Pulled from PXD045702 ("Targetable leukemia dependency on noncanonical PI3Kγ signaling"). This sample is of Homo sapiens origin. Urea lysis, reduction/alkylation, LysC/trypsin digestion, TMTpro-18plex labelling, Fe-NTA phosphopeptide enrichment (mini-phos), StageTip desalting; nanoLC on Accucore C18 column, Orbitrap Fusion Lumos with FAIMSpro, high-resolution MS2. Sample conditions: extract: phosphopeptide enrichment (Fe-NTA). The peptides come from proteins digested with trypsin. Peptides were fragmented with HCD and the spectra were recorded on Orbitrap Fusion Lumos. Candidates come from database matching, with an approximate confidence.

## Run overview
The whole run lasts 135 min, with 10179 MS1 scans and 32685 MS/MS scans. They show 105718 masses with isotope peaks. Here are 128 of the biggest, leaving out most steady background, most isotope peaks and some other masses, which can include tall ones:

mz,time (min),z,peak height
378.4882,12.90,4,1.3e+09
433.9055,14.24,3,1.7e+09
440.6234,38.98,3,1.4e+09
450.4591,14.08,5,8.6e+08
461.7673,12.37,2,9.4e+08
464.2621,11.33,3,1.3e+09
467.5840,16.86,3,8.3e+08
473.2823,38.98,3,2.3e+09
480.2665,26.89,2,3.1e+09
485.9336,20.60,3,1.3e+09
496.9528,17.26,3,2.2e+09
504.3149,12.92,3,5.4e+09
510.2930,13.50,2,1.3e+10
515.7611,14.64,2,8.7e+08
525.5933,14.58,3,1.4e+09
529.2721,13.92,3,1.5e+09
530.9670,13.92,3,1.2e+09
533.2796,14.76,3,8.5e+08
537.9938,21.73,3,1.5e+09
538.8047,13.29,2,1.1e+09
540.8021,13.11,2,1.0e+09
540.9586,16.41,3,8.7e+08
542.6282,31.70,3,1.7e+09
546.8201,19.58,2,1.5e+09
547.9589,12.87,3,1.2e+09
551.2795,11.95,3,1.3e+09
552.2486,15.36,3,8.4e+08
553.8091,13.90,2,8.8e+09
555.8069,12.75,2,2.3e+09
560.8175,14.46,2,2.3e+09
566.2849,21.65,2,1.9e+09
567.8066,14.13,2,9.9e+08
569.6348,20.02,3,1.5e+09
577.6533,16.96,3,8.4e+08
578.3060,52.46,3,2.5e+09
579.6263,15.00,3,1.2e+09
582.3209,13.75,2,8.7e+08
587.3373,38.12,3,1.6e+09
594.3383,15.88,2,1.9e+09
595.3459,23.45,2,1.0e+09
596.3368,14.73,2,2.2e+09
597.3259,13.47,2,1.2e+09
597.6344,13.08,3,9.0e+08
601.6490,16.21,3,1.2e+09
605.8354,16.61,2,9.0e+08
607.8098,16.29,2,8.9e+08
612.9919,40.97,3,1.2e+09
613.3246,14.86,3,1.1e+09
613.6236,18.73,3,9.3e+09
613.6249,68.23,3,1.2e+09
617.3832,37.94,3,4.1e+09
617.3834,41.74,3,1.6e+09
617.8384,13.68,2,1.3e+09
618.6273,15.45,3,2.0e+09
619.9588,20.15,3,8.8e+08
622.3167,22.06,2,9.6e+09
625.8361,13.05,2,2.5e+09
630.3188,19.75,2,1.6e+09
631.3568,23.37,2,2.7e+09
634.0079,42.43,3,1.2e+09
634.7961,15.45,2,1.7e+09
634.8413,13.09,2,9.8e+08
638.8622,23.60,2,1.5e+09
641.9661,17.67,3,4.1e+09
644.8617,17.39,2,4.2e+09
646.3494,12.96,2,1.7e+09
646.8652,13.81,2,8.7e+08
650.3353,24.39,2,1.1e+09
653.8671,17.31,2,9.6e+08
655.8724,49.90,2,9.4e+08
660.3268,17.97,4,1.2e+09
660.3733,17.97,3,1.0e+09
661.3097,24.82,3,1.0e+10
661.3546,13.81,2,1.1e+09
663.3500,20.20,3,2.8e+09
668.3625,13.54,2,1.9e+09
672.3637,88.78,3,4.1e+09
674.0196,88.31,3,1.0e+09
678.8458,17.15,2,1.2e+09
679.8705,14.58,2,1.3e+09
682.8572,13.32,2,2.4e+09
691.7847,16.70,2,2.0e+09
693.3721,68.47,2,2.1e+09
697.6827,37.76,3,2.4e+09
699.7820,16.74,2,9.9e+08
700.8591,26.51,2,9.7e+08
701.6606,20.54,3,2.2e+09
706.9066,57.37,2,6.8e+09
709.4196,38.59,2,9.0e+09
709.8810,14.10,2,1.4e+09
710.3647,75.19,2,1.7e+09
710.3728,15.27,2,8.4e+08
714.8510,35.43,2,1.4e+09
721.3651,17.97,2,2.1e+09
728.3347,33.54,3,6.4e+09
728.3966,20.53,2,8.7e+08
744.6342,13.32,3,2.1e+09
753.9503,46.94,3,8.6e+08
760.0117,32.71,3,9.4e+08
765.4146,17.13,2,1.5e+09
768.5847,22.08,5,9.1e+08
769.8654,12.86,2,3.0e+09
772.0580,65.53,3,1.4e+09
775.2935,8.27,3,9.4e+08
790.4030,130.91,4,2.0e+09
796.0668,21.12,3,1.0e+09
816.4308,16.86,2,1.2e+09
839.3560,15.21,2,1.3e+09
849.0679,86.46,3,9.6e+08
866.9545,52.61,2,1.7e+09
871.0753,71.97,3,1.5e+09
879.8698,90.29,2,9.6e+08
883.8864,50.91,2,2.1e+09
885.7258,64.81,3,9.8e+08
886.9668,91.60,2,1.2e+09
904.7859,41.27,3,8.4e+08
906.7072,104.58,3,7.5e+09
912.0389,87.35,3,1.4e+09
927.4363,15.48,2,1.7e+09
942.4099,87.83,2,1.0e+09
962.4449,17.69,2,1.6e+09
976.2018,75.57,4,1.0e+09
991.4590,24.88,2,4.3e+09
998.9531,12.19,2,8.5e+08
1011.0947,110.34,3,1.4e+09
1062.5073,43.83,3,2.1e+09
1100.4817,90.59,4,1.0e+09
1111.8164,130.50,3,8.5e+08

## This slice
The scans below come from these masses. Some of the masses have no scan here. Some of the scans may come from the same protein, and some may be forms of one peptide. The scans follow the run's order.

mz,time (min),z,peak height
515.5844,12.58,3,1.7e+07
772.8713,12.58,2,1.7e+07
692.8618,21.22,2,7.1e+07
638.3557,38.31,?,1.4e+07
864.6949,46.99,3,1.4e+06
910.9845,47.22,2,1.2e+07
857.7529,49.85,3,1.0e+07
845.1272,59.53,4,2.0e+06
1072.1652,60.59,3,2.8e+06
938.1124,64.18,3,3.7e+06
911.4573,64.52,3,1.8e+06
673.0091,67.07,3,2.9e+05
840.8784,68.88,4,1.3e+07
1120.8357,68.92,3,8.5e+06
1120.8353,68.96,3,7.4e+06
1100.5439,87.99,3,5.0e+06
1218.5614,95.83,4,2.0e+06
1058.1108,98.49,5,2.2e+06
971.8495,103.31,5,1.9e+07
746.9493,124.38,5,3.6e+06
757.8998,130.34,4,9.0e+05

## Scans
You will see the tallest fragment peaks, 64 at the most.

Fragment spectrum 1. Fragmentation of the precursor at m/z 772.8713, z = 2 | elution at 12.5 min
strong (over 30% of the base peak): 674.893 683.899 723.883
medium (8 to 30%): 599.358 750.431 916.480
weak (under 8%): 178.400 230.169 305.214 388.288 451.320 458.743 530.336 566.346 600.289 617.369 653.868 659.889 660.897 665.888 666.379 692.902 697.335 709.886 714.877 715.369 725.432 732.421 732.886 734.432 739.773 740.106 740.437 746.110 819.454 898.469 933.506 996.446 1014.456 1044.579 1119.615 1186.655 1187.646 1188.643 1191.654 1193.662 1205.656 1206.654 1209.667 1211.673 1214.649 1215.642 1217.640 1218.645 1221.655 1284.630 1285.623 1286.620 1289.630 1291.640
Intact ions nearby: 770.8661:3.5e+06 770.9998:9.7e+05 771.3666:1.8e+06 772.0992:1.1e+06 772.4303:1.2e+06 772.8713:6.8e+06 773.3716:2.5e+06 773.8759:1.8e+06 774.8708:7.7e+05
Potential peptides: {"(tmtpro)-S(ph)RS(ph)PSDK(tmtpro)": 0.85, "(tmtpro)-S(ph)RSPS(ph)DK(tmtpro)": 0.10}
Localization is not certain.
Marked peaks for the leading candidate:
723.88 → parent-H3PO4²⁺
750.43 → y4
451.32 → y1
996.45 → b6-H3PO4
305.21 → intact tag
530.34 → b2-H3PO4
697.34 → b3-H3PO4
732.42 → y4-H2O
819.45 → y5-H3PO4
566.35 → y2

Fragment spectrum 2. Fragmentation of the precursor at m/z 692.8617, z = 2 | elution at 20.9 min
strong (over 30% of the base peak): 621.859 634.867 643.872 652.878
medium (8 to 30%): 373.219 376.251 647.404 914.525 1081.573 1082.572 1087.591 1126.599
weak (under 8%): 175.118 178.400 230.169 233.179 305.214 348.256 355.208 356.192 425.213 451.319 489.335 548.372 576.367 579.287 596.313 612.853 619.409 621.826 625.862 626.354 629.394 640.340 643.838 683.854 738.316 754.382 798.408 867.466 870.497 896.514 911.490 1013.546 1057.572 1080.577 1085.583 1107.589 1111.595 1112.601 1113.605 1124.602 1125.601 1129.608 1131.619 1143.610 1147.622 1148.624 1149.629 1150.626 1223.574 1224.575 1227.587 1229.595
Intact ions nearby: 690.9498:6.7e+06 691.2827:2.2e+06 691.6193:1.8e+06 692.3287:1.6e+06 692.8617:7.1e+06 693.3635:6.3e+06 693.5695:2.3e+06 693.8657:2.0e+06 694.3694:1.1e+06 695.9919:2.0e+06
Potential peptides: {"(tmtpro)-AISAPTS(ph)PTR": 0.95}
Marked peaks:
643.87 → parent-H3PO4²⁺
373.22 → y3
647.40 → b4
914.53 → b7-H3PO4
376.25 → b1
489.34 → b2
175.12 → y1
576.37 → b3
683.85 → parent-H2O²⁺
798.41 → y8-H3PO4
911.49 → y9-H3PO4
640.34 → y6-H3PO4
629.39 → b4-H2O
305.21 → intact tag
548.37 → a3
348.26 → a1
738.32 → y6
619.41 → a4
356.19 → y3-NH3
355.21 → y3-H2O

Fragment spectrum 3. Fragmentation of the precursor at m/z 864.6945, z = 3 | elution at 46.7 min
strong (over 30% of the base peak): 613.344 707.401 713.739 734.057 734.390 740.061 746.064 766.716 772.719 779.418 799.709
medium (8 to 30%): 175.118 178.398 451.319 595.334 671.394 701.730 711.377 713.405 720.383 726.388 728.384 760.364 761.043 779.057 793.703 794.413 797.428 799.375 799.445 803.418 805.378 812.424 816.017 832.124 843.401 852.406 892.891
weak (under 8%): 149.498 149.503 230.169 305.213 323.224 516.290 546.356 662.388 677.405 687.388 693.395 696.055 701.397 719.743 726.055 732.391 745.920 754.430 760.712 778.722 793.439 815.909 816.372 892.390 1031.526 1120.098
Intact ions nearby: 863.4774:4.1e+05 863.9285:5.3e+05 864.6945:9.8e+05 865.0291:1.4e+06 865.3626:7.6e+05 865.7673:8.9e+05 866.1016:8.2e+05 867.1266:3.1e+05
Potential peptides: not identified

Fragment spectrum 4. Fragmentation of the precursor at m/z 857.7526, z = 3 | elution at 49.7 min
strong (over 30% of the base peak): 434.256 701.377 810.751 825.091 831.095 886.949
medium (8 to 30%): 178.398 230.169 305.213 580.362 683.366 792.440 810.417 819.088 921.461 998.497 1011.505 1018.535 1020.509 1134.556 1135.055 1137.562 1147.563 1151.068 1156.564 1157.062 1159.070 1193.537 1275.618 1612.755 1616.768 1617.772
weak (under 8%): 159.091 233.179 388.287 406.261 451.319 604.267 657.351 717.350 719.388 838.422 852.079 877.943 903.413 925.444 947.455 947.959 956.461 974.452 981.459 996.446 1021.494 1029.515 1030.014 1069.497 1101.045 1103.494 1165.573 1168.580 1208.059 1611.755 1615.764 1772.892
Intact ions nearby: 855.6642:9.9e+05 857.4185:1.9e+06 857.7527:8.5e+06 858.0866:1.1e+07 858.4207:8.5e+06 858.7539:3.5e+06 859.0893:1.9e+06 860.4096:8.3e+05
Potential peptides: {"(tmtpro)-EPTS(ph)PPFRPC(cam)PEPDEK(tmtpro)": 0.98}
Marked peaks:
886.95 → y12²⁺
825.09 → parent-H3PO4³⁺
434.26 → b1
701.38 → b4-H3PO4
792.44 → y4
580.36 → y2
1020.51 → y15-H3PO4²⁺
921.46 → y13-H3PO4²⁺
1018.54 → y6
1275.62 → y8
305.21 → intact tag
406.26 → a1
451.32 → y1
877.94 → y12-H2O²⁺
1772.89 → y12
838.42 → y11²⁺
852.08 → parent-NH3³⁺
947.96 → b14-H3PO4²⁺ 13C
1069.50 → y15²⁺
947.46 → b14-H3PO4²⁺
996.45 → b14²⁺

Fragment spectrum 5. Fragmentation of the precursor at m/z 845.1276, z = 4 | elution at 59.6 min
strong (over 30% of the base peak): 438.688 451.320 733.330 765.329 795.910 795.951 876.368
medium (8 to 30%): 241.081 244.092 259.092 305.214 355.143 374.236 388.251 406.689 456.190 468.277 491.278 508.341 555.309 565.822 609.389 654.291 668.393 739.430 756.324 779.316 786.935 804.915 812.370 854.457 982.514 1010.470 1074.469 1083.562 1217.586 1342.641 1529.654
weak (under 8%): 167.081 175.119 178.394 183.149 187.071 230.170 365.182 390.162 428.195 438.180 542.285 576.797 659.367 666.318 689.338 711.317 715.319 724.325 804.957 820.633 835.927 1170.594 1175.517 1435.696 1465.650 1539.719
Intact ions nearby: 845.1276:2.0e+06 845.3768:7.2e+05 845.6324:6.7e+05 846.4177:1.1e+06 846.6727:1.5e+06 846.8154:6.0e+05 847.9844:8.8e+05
Potential peptides: {"(tmtpro)-YSLADQTSGDQS(ph)PLPPC(cam)TPTPPC(cam)AEM(ox)R selected as M+1": 0.95}
Marked peaks:
765.33 → y13²⁺
876.37 → y7
438.69 → y7²⁺
733.33 → y13-CH4SO²⁺
668.39 → b3
1074.47 → y9
739.43 → b4
1010.47 → y9-CH4SO
854.46 → b5
812.37 → y7-CH4SO
982.51 → b6
555.31 → b2
468.28 → b1
456.19 → internal-PPC(cam)T
756.32 → y13-H2O²⁺
406.69 → y7-CH4SO²⁺
355.14 → internal-PPC(cam)
779.32 → y6
1083.56 → b7
1342.64 → b10
654.29 → internal-PPC(cam)TPT
1529.65 → y13
305.21 → intact tag
390.16 → y6²⁺
1539.72 → b12-H3PO4
175.12 → y1
715.32 → y6-CH4SO
1170.59 → b8
1175.52 → y10
1465.65 → y13-CH4SO

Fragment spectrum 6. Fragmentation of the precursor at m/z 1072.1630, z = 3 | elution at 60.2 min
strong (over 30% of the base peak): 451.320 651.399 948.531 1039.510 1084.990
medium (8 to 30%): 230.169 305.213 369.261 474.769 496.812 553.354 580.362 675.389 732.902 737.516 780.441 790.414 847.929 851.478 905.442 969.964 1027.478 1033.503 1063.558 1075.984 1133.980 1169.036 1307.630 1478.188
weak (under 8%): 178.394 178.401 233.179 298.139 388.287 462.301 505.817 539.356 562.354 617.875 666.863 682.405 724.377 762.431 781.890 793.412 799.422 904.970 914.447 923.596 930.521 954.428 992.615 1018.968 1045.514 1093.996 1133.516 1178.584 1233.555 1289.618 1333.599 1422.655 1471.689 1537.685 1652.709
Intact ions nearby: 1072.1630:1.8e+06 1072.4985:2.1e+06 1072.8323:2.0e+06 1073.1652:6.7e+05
Potential peptides: {"(tmtpro)-K(tmtpro)WS(ph)LEDDDDDEDDPAEAEK(tmtpro)": 0.99}
Marked peaks:
948.53 → y6
1084.99 → b13-H3PO4²⁺
1039.51 → parent-H3PO4³⁺
651.40 → y3
451.32 → y1
580.36 → y2
780.44 → y4
1027.48 → b12-H3PO4²⁺
1063.56 → y7
905.44 → b10-H3PO4²⁺
496.81 → b3-H3PO4²⁺
732.90 → b7-H3PO4²⁺
675.39 → b6-H3PO4²⁺
790.41 → b8-H3PO4²⁺
847.93 → b9-H3PO4²⁺
737.52 → b1
851.48 → y5
1133.98 → b13²⁺
474.77 → y6²⁺
369.26 → b1²⁺
553.35 → b4-H3PO4²⁺
305.21 → intact tag
1307.63 → y9
969.96 → b11-H3PO4²⁺
1169.04 → b15-H3PO4²⁺
1178.58 → y8
617.88 → b5-H3PO4²⁺
462.30 → b2²⁺
1422.66 → y10
1233.56 → b16-H3PO4²⁺
724.38 → b6²⁺
1133.52 → b14-H3PO4²⁺
762.43 → y4-H2O
1537.69 → y11
930.52 → y6-H2O
562.35 → y2-H2O
923.60 → b2
954.43 → b10²⁺
1652.71 → y12
298.14 → internal-PAE
781.89 → b7²⁺
666.86 → b5²⁺
1333.60 → b18-H3PO4²⁺
1289.62 → y9-H2O
992.62 → b3-H3PO4

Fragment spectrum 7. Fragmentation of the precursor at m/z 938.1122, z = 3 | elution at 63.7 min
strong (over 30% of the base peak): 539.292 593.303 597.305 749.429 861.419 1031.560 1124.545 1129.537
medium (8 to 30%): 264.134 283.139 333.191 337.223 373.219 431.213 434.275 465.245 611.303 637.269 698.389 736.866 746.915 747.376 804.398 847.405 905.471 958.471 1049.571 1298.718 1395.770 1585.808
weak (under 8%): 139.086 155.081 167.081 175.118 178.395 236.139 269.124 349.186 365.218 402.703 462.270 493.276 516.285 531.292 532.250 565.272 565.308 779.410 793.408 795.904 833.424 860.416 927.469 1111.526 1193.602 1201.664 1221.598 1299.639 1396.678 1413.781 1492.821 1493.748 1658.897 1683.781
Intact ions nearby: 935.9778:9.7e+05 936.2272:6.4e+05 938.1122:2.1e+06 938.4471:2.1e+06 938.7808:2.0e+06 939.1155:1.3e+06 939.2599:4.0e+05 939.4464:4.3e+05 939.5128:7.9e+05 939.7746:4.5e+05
Potential peptides: {"(tmtpro)-C(cam)QPGGGPPS(ph)PPPGIPGQPLPS(ph)PTR": 0.99}
Marked peaks:
861.42 → b6
1031.56 → y10-H3PO4
593.30 → b2
1124.55 → b9-H3PO4
1129.54 → y10
539.29 → y5-H3PO4
749.43 → y7-H3PO4
283.14 → internal-QPG
1395.77 → y14-H3PO4
847.41 → y7
373.22 → y3
1298.72 → y13-H3PO4
804.40 → b5
698.39 → y14-H3PO4²⁺
637.27 → y5
747.38 → b4
465.25 → b1
746.92 → y15-H3PO4²⁺
958.47 → b7
1585.81 → b14-H3PO4
462.27 → internal-PPPGI
365.22 → internal-PPGI
1221.60 → b10-H3PO4
1493.75 → y14
1299.64 → y12
565.27 → y10²⁺
833.42 → a6
1492.82 → y15-H3PO4
155.08 → internal-PG
1201.66 → y12-H3PO4
565.31 → a2
269.12 → internal-PGGG
493.28 → internal-PGQPL
795.90 → y15²⁺
516.29 → y10-H3PO4²⁺
1111.53 → y10-H2O
175.12 → y1
927.47 → y18-H3PO4²⁺
349.19 → internal-PPPG
1683.78 → b14

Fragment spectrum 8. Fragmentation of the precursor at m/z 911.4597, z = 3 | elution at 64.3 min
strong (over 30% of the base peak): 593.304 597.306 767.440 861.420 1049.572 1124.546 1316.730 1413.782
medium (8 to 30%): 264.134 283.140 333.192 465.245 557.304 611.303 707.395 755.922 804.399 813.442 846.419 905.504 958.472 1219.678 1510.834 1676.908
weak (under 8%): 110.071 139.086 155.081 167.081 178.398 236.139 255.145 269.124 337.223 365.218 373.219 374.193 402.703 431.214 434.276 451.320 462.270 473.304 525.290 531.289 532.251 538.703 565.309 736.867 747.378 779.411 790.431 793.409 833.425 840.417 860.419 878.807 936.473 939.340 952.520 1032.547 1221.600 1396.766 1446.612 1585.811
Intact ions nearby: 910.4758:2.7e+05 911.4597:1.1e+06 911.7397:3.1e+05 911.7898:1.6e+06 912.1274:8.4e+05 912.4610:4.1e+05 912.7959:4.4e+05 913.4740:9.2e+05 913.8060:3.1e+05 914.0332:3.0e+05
Against scan 7, this peptide measures about 79.96 Da lighter. Shared peaks include scan 7's b1, b2, b4, b5, b6, b7 and y3. Moved by the same mass, divided by the ion's charge: scan 7's y5 to 557.30, y7 to 767.44, y10 to 1049.57, y10²⁺ to 525.29, y12 to 1219.68.
Potential peptides: {"(tmtpro)-C(cam)QPGGGPPS(ph)PPPGIPGQPLPSPTR": 0.99}
Marked peaks:
861.42 → b6
1049.57 → y10
1413.78 → y14
593.30 → b2
1316.73 → y13
767.44 → y7
1124.55 → b9-H3PO4
707.40 → y14²⁺
557.30 → y5
804.40 → b5
755.92 → y15²⁺
283.14 → internal-QPG
1676.91 → y17-H3PO4
1510.83 → y15
1219.68 → y12
465.25 → b1
958.47 → b7
462.27 → internal-PPPGI
747.38 → b4
952.52 → y9
365.22 → internal-PPGI
269.12 → internal-PGGG
1585.81 → b14-H3PO4
525.29 → y10²⁺
373.22 → y3
155.08 → internal-PG
833.43 → a6
1221.60 → b10-H3PO4
565.31 → a2
1032.55 → y10-NH3
1396.77 → y14-NH3
790.43 → y16-H3PO4²⁺
936.47 → y18²⁺

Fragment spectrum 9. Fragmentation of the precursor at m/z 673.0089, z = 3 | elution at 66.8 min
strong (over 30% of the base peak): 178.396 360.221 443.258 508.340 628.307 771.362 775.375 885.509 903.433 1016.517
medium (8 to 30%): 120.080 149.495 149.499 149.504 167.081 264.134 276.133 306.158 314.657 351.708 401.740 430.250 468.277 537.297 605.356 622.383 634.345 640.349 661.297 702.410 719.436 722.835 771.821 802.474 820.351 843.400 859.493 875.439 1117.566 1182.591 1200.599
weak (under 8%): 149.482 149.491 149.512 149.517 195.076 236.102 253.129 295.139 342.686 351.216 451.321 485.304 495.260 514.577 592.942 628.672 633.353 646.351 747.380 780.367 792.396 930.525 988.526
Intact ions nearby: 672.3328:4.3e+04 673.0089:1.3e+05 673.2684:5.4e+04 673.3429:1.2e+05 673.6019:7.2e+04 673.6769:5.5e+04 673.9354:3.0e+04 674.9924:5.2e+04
Potential peptides: {"(tmtpro)-YC(cam)FQITT(ph)PNGK(tmtpro)": 0.99}
Marked peaks:
903.43 → b4
628.31 → b2
775.38 → b3
1016.52 → b5
508.34 → y2
360.22 → y4²⁺
719.44 → y4
622.38 → y3
120.08 → immonium F
401.74 → y5-H3PO4²⁺
1200.60 → b7-H3PO4
640.35 → parent-H3PO4³⁺
351.71 → y4-NH3²⁺
802.47 → y5-H3PO4
468.28 → b1
605.36 → y3-NH3
1117.57 → b6
702.41 → y4-NH3
875.44 → a4
276.13 → internal-FQ
747.38 → a3
451.32 → y1
988.53 → a5

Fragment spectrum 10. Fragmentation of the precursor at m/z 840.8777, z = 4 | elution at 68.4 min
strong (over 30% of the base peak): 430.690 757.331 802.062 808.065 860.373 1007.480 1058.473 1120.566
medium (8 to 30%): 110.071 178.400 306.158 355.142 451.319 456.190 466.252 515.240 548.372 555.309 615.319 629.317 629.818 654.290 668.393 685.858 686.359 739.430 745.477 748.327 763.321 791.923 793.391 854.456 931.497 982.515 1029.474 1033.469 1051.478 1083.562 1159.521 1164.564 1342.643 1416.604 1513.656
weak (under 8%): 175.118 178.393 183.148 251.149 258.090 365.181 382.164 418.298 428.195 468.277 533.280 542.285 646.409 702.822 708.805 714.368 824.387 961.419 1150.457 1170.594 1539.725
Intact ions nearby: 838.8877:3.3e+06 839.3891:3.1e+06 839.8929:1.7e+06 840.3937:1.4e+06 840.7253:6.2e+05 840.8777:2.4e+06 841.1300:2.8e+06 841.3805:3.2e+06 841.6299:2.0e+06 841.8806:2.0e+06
Potential peptides: {"(tmtpro)-YSLADQTSGDQS(ph)PLPPC(cam)TPTPPC(cam)AEMR": 0.98}
Marked peaks:
757.33 → y13²⁺
1058.47 → y9
860.37 → y7
430.69 → y7²⁺
739.43 → b4
854.46 → b5
668.39 → b3
982.52 → b6
748.33 → y13-H2O²⁺
1513.66 → y13
1159.52 → y10
555.31 → b2
763.32 → y6
1083.56 → b7
1342.64 → b10
456.19 → internal-PPC(cam)T
306.16 → y2
1416.60 → y12
355.14 → internal-PPC(cam)
654.29 → internal-PPC(cam)TPT
258.09 → internal-PC(cam)
175.12 → y1
382.16 → y6²⁺
468.28 → b1
708.81 → y12²⁺
1170.59 → b8
961.42 → y8
1539.73 → b12-H3PO4

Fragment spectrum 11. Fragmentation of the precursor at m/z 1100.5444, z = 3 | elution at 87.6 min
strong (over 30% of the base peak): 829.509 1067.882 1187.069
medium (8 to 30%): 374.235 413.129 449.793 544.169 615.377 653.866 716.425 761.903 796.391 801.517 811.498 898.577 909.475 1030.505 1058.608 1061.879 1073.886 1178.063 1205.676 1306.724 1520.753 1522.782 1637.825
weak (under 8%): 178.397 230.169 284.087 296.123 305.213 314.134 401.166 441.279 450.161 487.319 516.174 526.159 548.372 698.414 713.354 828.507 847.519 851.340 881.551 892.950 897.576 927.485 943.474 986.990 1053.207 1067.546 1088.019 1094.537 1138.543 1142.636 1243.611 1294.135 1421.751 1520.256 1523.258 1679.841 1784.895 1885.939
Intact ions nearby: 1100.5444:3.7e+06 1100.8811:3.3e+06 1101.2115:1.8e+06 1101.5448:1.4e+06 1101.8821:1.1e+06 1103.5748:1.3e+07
Potential peptides: {"(tmtpro)-S(ph)LQTLPTDSSTFDTDTFC(cam)PPRPK(tmtpro)": 0.99}
Marked peaks:
1067.88 → parent-H3PO4³⁺
1187.07 → y18²⁺
829.51 → b5-H3PO4
898.58 → y5
653.87 → y8²⁺
761.90 → y10²⁺
1030.51 → y15²⁺
716.43 → b4-H3PO4
1306.72 → y8
1058.61 → y6
909.48 → b5-H2O
615.38 → b3-H3PO4
449.79 → y5²⁺
1637.83 → y11
796.39 → b4-H2O
801.52 → y4
1178.06 → y18-H2O²⁺
1205.68 → y7
548.37 → y2
487.32 → b2-H3PO4
1142.64 → b8-H3PO4
1421.75 → y9
1784.90 → y12
1243.61 → y19²⁺
713.35 → b3
881.55 → y5-NH3
1294.14 → y20²⁺
314.13 → internal-PTD
927.49 → b5
305.21 → intact tag
1094.54 → parent-H2O³⁺
943.47 → y13²⁺
1088.02 → y16²⁺
892.95 → y12²⁺
1885.94 → y13
986.99 → y14²⁺
401.17 → internal-PTDS
1138.54 → y17²⁺
1679.84 → b13-H3PO4
296.12 → internal-PTD-H2O
441.28 → y5-NH3²⁺

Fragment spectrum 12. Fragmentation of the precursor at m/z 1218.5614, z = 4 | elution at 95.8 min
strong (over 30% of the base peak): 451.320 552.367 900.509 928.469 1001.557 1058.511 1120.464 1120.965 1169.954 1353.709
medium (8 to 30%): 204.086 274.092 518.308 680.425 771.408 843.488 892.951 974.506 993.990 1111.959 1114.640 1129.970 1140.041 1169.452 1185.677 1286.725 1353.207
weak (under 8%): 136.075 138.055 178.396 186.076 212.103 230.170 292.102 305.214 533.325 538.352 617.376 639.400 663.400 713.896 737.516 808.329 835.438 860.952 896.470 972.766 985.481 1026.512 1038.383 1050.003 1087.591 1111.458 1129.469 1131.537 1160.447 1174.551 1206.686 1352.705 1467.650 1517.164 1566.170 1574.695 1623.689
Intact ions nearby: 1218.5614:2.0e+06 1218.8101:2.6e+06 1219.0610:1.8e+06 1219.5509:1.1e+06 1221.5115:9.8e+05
Potential peptides: {"(tmtpro)-K(tmtpro)GELM(ox)ENDQDAMEYS(ph)S(ph)EEEEVDLQTALTGYQTK(tmtpro) selected as M+1": 0.85, "other": 0.15}
Marked peaks:
900.51 → y5
552.37 → y2
1058.51 → b13²⁺
1001.56 → y6
451.32 → y1
928.47 → b11²⁺
993.99 → b12²⁺
680.43 → y3
892.95 → b10²⁺
843.49 → y4
1114.64 → y7
1140.04 → b14²⁺
1185.68 → y8
771.41 → b8²⁺
1286.73 → y9
835.44 → b9²⁺
663.40 → y3-NH3
713.90 → b7²⁺
1050.00 → b13-NH3²⁺
305.21 → intact tag
737.52 → b1
985.48 → b12-NH3²⁺
136.08 → immonium Y
1174.55 → b15-H3PO4²⁺
1131.54 → b14-NH3²⁺

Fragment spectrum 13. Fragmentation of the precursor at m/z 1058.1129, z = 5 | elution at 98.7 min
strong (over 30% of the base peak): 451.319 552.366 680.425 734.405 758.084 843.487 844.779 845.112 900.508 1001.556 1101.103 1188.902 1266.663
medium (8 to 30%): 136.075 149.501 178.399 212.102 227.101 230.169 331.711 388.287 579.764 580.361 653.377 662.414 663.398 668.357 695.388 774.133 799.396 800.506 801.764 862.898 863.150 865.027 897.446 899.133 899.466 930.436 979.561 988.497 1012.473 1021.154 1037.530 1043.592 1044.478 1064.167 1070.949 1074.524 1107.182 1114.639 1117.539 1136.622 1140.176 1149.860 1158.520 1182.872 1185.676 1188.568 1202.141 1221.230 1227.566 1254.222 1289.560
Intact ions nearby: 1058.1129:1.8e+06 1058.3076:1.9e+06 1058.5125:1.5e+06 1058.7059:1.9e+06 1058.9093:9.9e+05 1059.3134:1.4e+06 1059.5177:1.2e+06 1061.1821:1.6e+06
Potential peptides: {"(tmtpro)-K(tmtpro)K(tmtpro)GELMENDQDAMEYS(ph)S(ph)EEEEVDLQTALTGYQTK(tmtpro)": 0.40, "(tmtpro)-K(tmtpro)K(tmtpro)GELMENDQDAMEYSS(ph)EEEEVDLQT(ph)ALTGYQTK(tmtpro)": 0.25, "(tmtpro)-K(tmtpro)K(tmtpro)GELMENDQDAMEYS(ph)SEEEEVDLQT(ph)ALTGYQTK(tmtpro)": 0.20, "(tmtpro)-K(tmtpro)K(tmtpro)GELMENDQDAMEY(ph)SS(ph)EEEEVDLQTALTGYQTK(tmtpro)": 0.05}
Localization is not certain.
Marked peaks for the leading candidate:
552.37 → y2
451.32 → y1
900.51 → y5
845.11 → b14³⁺ 13C
1001.56 → y6
680.43 → y3
758.08 → b12³⁺
1101.10 → b11²⁺
844.78 → b14³⁺
734.41 → b11³⁺
1266.66 → b14²⁺
843.49 → y4
899.47 → b15³⁺ 13C
1136.62 → b12²⁺
801.76 → b13³⁺
1114.64 → y7
136.08 → immonium Y
1202.14 → b13²⁺
979.56 → b9²⁺
663.40 → y3-NH3
899.13 → b15³⁺
865.03 → b7²⁺
653.38 → b9³⁺
662.41 → y3-H2O
1185.68 → y8
331.71 → y3-H2O²⁺
800.51 → b6²⁺
1043.59 → b10²⁺

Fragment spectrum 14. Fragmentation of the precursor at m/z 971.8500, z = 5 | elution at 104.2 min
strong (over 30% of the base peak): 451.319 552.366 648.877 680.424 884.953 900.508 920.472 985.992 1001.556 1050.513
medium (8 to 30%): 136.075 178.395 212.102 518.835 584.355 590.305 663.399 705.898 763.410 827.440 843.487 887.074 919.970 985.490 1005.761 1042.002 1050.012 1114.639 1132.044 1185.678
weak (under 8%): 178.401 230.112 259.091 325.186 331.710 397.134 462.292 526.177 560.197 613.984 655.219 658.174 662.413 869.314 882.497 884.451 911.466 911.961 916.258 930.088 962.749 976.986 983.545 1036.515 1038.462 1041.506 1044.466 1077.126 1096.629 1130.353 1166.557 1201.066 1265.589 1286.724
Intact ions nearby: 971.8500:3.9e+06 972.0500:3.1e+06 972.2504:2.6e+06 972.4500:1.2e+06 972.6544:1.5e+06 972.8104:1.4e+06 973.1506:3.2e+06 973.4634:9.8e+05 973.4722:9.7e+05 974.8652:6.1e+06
Potential peptides: {"(tmtpro)-K(tmtpro)GELMENDQDAMEYS(ph)S(ph)EEEEVDLQTALTGYQTK(tmtpro) selected as M+1": 0.85, "(tmtpro)-K(tmtpro)GELMENDQDAMEYS(ph)SEEEEVDLQT(ph)ALTGYQTK(tmtpro) selected as M+1": 0.05}
Localization is not certain.
Marked peaks for the leading candidate:
1050.51 → b13²⁺
920.47 → b11²⁺
884.95 → b10²⁺
552.37 → y2
985.99 → b12²⁺
900.51 → y5
451.32 → y1
1001.56 → y6
680.42 → y3
648.88 → b6²⁺
1132.04 → b14²⁺
584.36 → b5²⁺
763.41 → b8²⁺
843.49 → y4
1114.64 → y7
827.44 → b9²⁺
136.08 → immonium Y
705.90 → b7²⁺
518.84 → b4²⁺
212.10 → internal-QT-H2O
1042.00 → b13-NH3²⁺
663.40 → y3-NH3
1185.68 → y8
331.71 → y3-H2O²⁺
1286.72 → y9
662.41 → y3-H2O
911.96 → b11-NH3²⁺
462.29 → b3²⁺
1041.51 → b13-H2O²⁺
259.09 → internal-EE
983.55 → y6-H2O
230.11 → internal-QT
911.47 → b11-H2O²⁺
976.99 → b12-H2O²⁺
1096.63 → y7-H2O
882.50 → y5-H2O
1166.56 → b15-H3PO4²⁺

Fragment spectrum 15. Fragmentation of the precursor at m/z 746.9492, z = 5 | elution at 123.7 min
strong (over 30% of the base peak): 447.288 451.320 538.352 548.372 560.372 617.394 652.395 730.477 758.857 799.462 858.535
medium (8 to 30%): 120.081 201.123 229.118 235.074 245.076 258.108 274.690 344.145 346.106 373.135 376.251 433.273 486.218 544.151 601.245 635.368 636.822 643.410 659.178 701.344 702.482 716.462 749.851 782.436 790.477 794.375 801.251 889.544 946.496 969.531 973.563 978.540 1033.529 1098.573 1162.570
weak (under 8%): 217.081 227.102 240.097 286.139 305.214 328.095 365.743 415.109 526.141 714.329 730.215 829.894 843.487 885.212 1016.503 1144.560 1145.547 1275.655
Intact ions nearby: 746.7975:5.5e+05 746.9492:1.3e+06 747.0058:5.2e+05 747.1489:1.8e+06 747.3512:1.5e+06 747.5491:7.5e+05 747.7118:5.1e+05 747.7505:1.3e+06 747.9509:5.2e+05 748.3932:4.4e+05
Potential peptides: {"(tmtpro)-AALGLQDS(ph)DDEDAAVDIDEQIESM(ox)FNSK(tmtpro)": 0.99}
Marked peaks:
617.39 → b4
730.48 → b5
538.35 → y2
451.32 → y1
858.54 → b6
560.37 → b3
652.40 → y3
447.29 → b2
799.46 → y4
1033.53 → y6
373.14 → internal-DEQ
1162.57 → y7
120.08 → immonium F
376.25 → b1
245.08 → internal-DE
201.12 → internal-DI-CO
635.37 → y3-NH3
782.44 → y4-NH3
969.53 → y6-CH4SO
973.56 → b7
229.12 → internal-DI
1098.57 → y7-CH4SO
486.22 → internal-IDEQ
946.50 → y5
344.15 → internal-DID
258.11 → internal-EQ
702.48 → a5
235.07 → internal-SM(ox)
305.21 → intact tag
1145.55 → y7-NH3
286.14 → internal-AVD
240.10 → internal-EQ-H2O
1016.50 → y6-NH3
1144.56 → y7-H2O
1275.66 → y8
217.08 → internal-ES

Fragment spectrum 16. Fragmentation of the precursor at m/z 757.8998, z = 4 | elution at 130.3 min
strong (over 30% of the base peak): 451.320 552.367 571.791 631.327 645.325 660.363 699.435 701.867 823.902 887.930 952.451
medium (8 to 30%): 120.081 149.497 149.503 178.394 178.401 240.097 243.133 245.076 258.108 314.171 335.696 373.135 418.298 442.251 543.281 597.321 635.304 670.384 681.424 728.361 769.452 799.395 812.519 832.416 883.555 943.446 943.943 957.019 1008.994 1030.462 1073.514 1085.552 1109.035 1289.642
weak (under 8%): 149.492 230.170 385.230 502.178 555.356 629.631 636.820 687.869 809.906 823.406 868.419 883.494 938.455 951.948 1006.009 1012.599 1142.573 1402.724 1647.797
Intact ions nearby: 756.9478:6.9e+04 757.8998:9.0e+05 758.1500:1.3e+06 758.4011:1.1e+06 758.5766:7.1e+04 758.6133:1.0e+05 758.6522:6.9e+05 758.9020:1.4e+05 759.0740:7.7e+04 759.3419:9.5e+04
Potential peptides: {"(tmtpro)-LHDVNSDGFLDEQELEALFTK(tmtpro)": 0.99}
Marked peaks:
699.44 → y3
552.37 → y2
952.45 → b14²⁺
451.32 → y1
645.33 → b9²⁺
701.87 → b10²⁺
887.93 → b13²⁺
823.90 → b12²⁺
571.79 → b8²⁺
120.08 → immonium F
812.52 → y4
258.11 → internal-EQ
1073.51 → b16²⁺
943.94 → b14-NH3²⁺
243.13 → internal-EL
543.28 → b7²⁺
681.42 → y3-H2O
883.56 → y5
1085.55 → b7
245.08 → internal-DE
1008.99 → b15²⁺
769.45 → b4
943.45 → b14-H2O²⁺
373.14 → internal-DEQ
418.30 → b1
314.17 → internal-LEA
1289.64 → b9
670.38 → b3
442.25 → b5²⁺
1109.04 → b17²⁺
335.70 → b3²⁺
240.10 → internal-EQ-H2O
1402.72 → b10
385.23 → b4²⁺
1142.57 → b8
1012.60 → y6
883.49 → b5
502.18 → internal-DEQE
555.36 → b2

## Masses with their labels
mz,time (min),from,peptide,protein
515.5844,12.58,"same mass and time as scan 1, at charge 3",(tmtpro)-S(ph)RS(ph)PSDK(tmtpro) (site uncertain),DDX46
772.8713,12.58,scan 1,(tmtpro)-S(ph)RS(ph)PSDK(tmtpro) (site uncertain),DDX46
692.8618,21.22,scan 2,(tmtpro)-AISAPTS(ph)PTR,MIEF1
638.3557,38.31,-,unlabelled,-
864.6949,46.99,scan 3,unlabelled,-
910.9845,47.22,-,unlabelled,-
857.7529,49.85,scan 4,(tmtpro)-EPTS(ph)PPFRPC(cam)PEPDEK(tmtpro),SEMA4C
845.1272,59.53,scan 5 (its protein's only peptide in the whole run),(tmtpro)-YSLADQTSGDQS(ph)PLPPC(cam)TPTPPC(cam)AEM(ox)R selected as M+1,PTPN11 (rests on one peptide)
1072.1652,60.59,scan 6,(tmtpro)-K(tmtpro)WS(ph)LEDDDDDEDDPAEAEK(tmtpro),DDX46
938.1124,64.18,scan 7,(tmtpro)-C(cam)QPGGGPPS(ph)PPPGIPGQPLPS(ph)PTR,SEMA4C
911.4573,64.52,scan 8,(tmtpro)-C(cam)QPGGGPPS(ph)PPPGIPGQPLPSPTR,SEMA4C
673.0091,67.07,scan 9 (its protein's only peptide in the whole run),(tmtpro)-YC(cam)FQITT(ph)PNGK(tmtpro),APPL2 (rests on one peptide)
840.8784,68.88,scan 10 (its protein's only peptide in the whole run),(tmtpro)-YSLADQTSGDQS(ph)PLPPC(cam)TPTPPC(cam)AEMR,PTPN11 (rests on one peptide)
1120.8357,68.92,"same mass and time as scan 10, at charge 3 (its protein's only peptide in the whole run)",(tmtpro)-YSLADQTSGDQS(ph)PLPPC(cam)TPTPPC(cam)AEMR,PTPN11 (rests on one peptide)
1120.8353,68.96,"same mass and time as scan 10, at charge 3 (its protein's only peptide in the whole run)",(tmtpro)-YSLADQTSGDQS(ph)PLPPC(cam)TPTPPC(cam)AEMR,PTPN11 (rests on one peptide)
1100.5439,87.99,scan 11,(tmtpro)-S(ph)LQTLPTDSSTFDTDTFC(cam)PPRPK(tmtpro),MIEF1
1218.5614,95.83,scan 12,(tmtpro)-K(tmtpro)GELM(ox)ENDQDAMEYS(ph)S(ph)EEEEVDLQTALTGYQTK(tmtpro) selected as M+1,DDX46
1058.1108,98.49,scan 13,(tmtpro)-K(tmtpro)K(tmtpro)GELMENDQDAMEYS(ph)S(ph)EEEEVDLQTALTGYQTK(tmtpro) (site uncertain),DDX46
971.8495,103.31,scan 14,(tmtpro)-K(tmtpro)GELMENDQDAMEYS(ph)S(ph)EEEEVDLQTALTGYQTK(tmtpro) selected as M+1 (site uncertain),DDX46
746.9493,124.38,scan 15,(tmtpro)-AALGLQDS(ph)DDEDAAVDIDEQIESM(ox)FNSK(tmtpro),DDX46
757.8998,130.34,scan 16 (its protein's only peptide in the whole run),(tmtpro)-LHDVNSDGFLDEQELEALFTK(tmtpro),NUCB2 (rests on one peptide)

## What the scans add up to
- Scans 1, 6, 12, 13, 14 and 15: 5 peptides of Probable ATP-dependent RNA helicase DDX46 (DDX46, Q7L014). These scans cover residues 24-30, 197-215, 280-313 and 797-824 of its 1031 residues.
- Scans 2 and 11: 2 peptides of Mitochondrial dynamics protein MIEF1 (MIEF1, Q9NQG6). These scans cover residues 53-62 and 94-116 of its 463 residues.
- Scans 4, 7 and 8: 2 peptides of Semaphorin-4C (SEMA4C, Q9C0C4). These scans cover residues 714-729 and 752-775 of its 833 residues.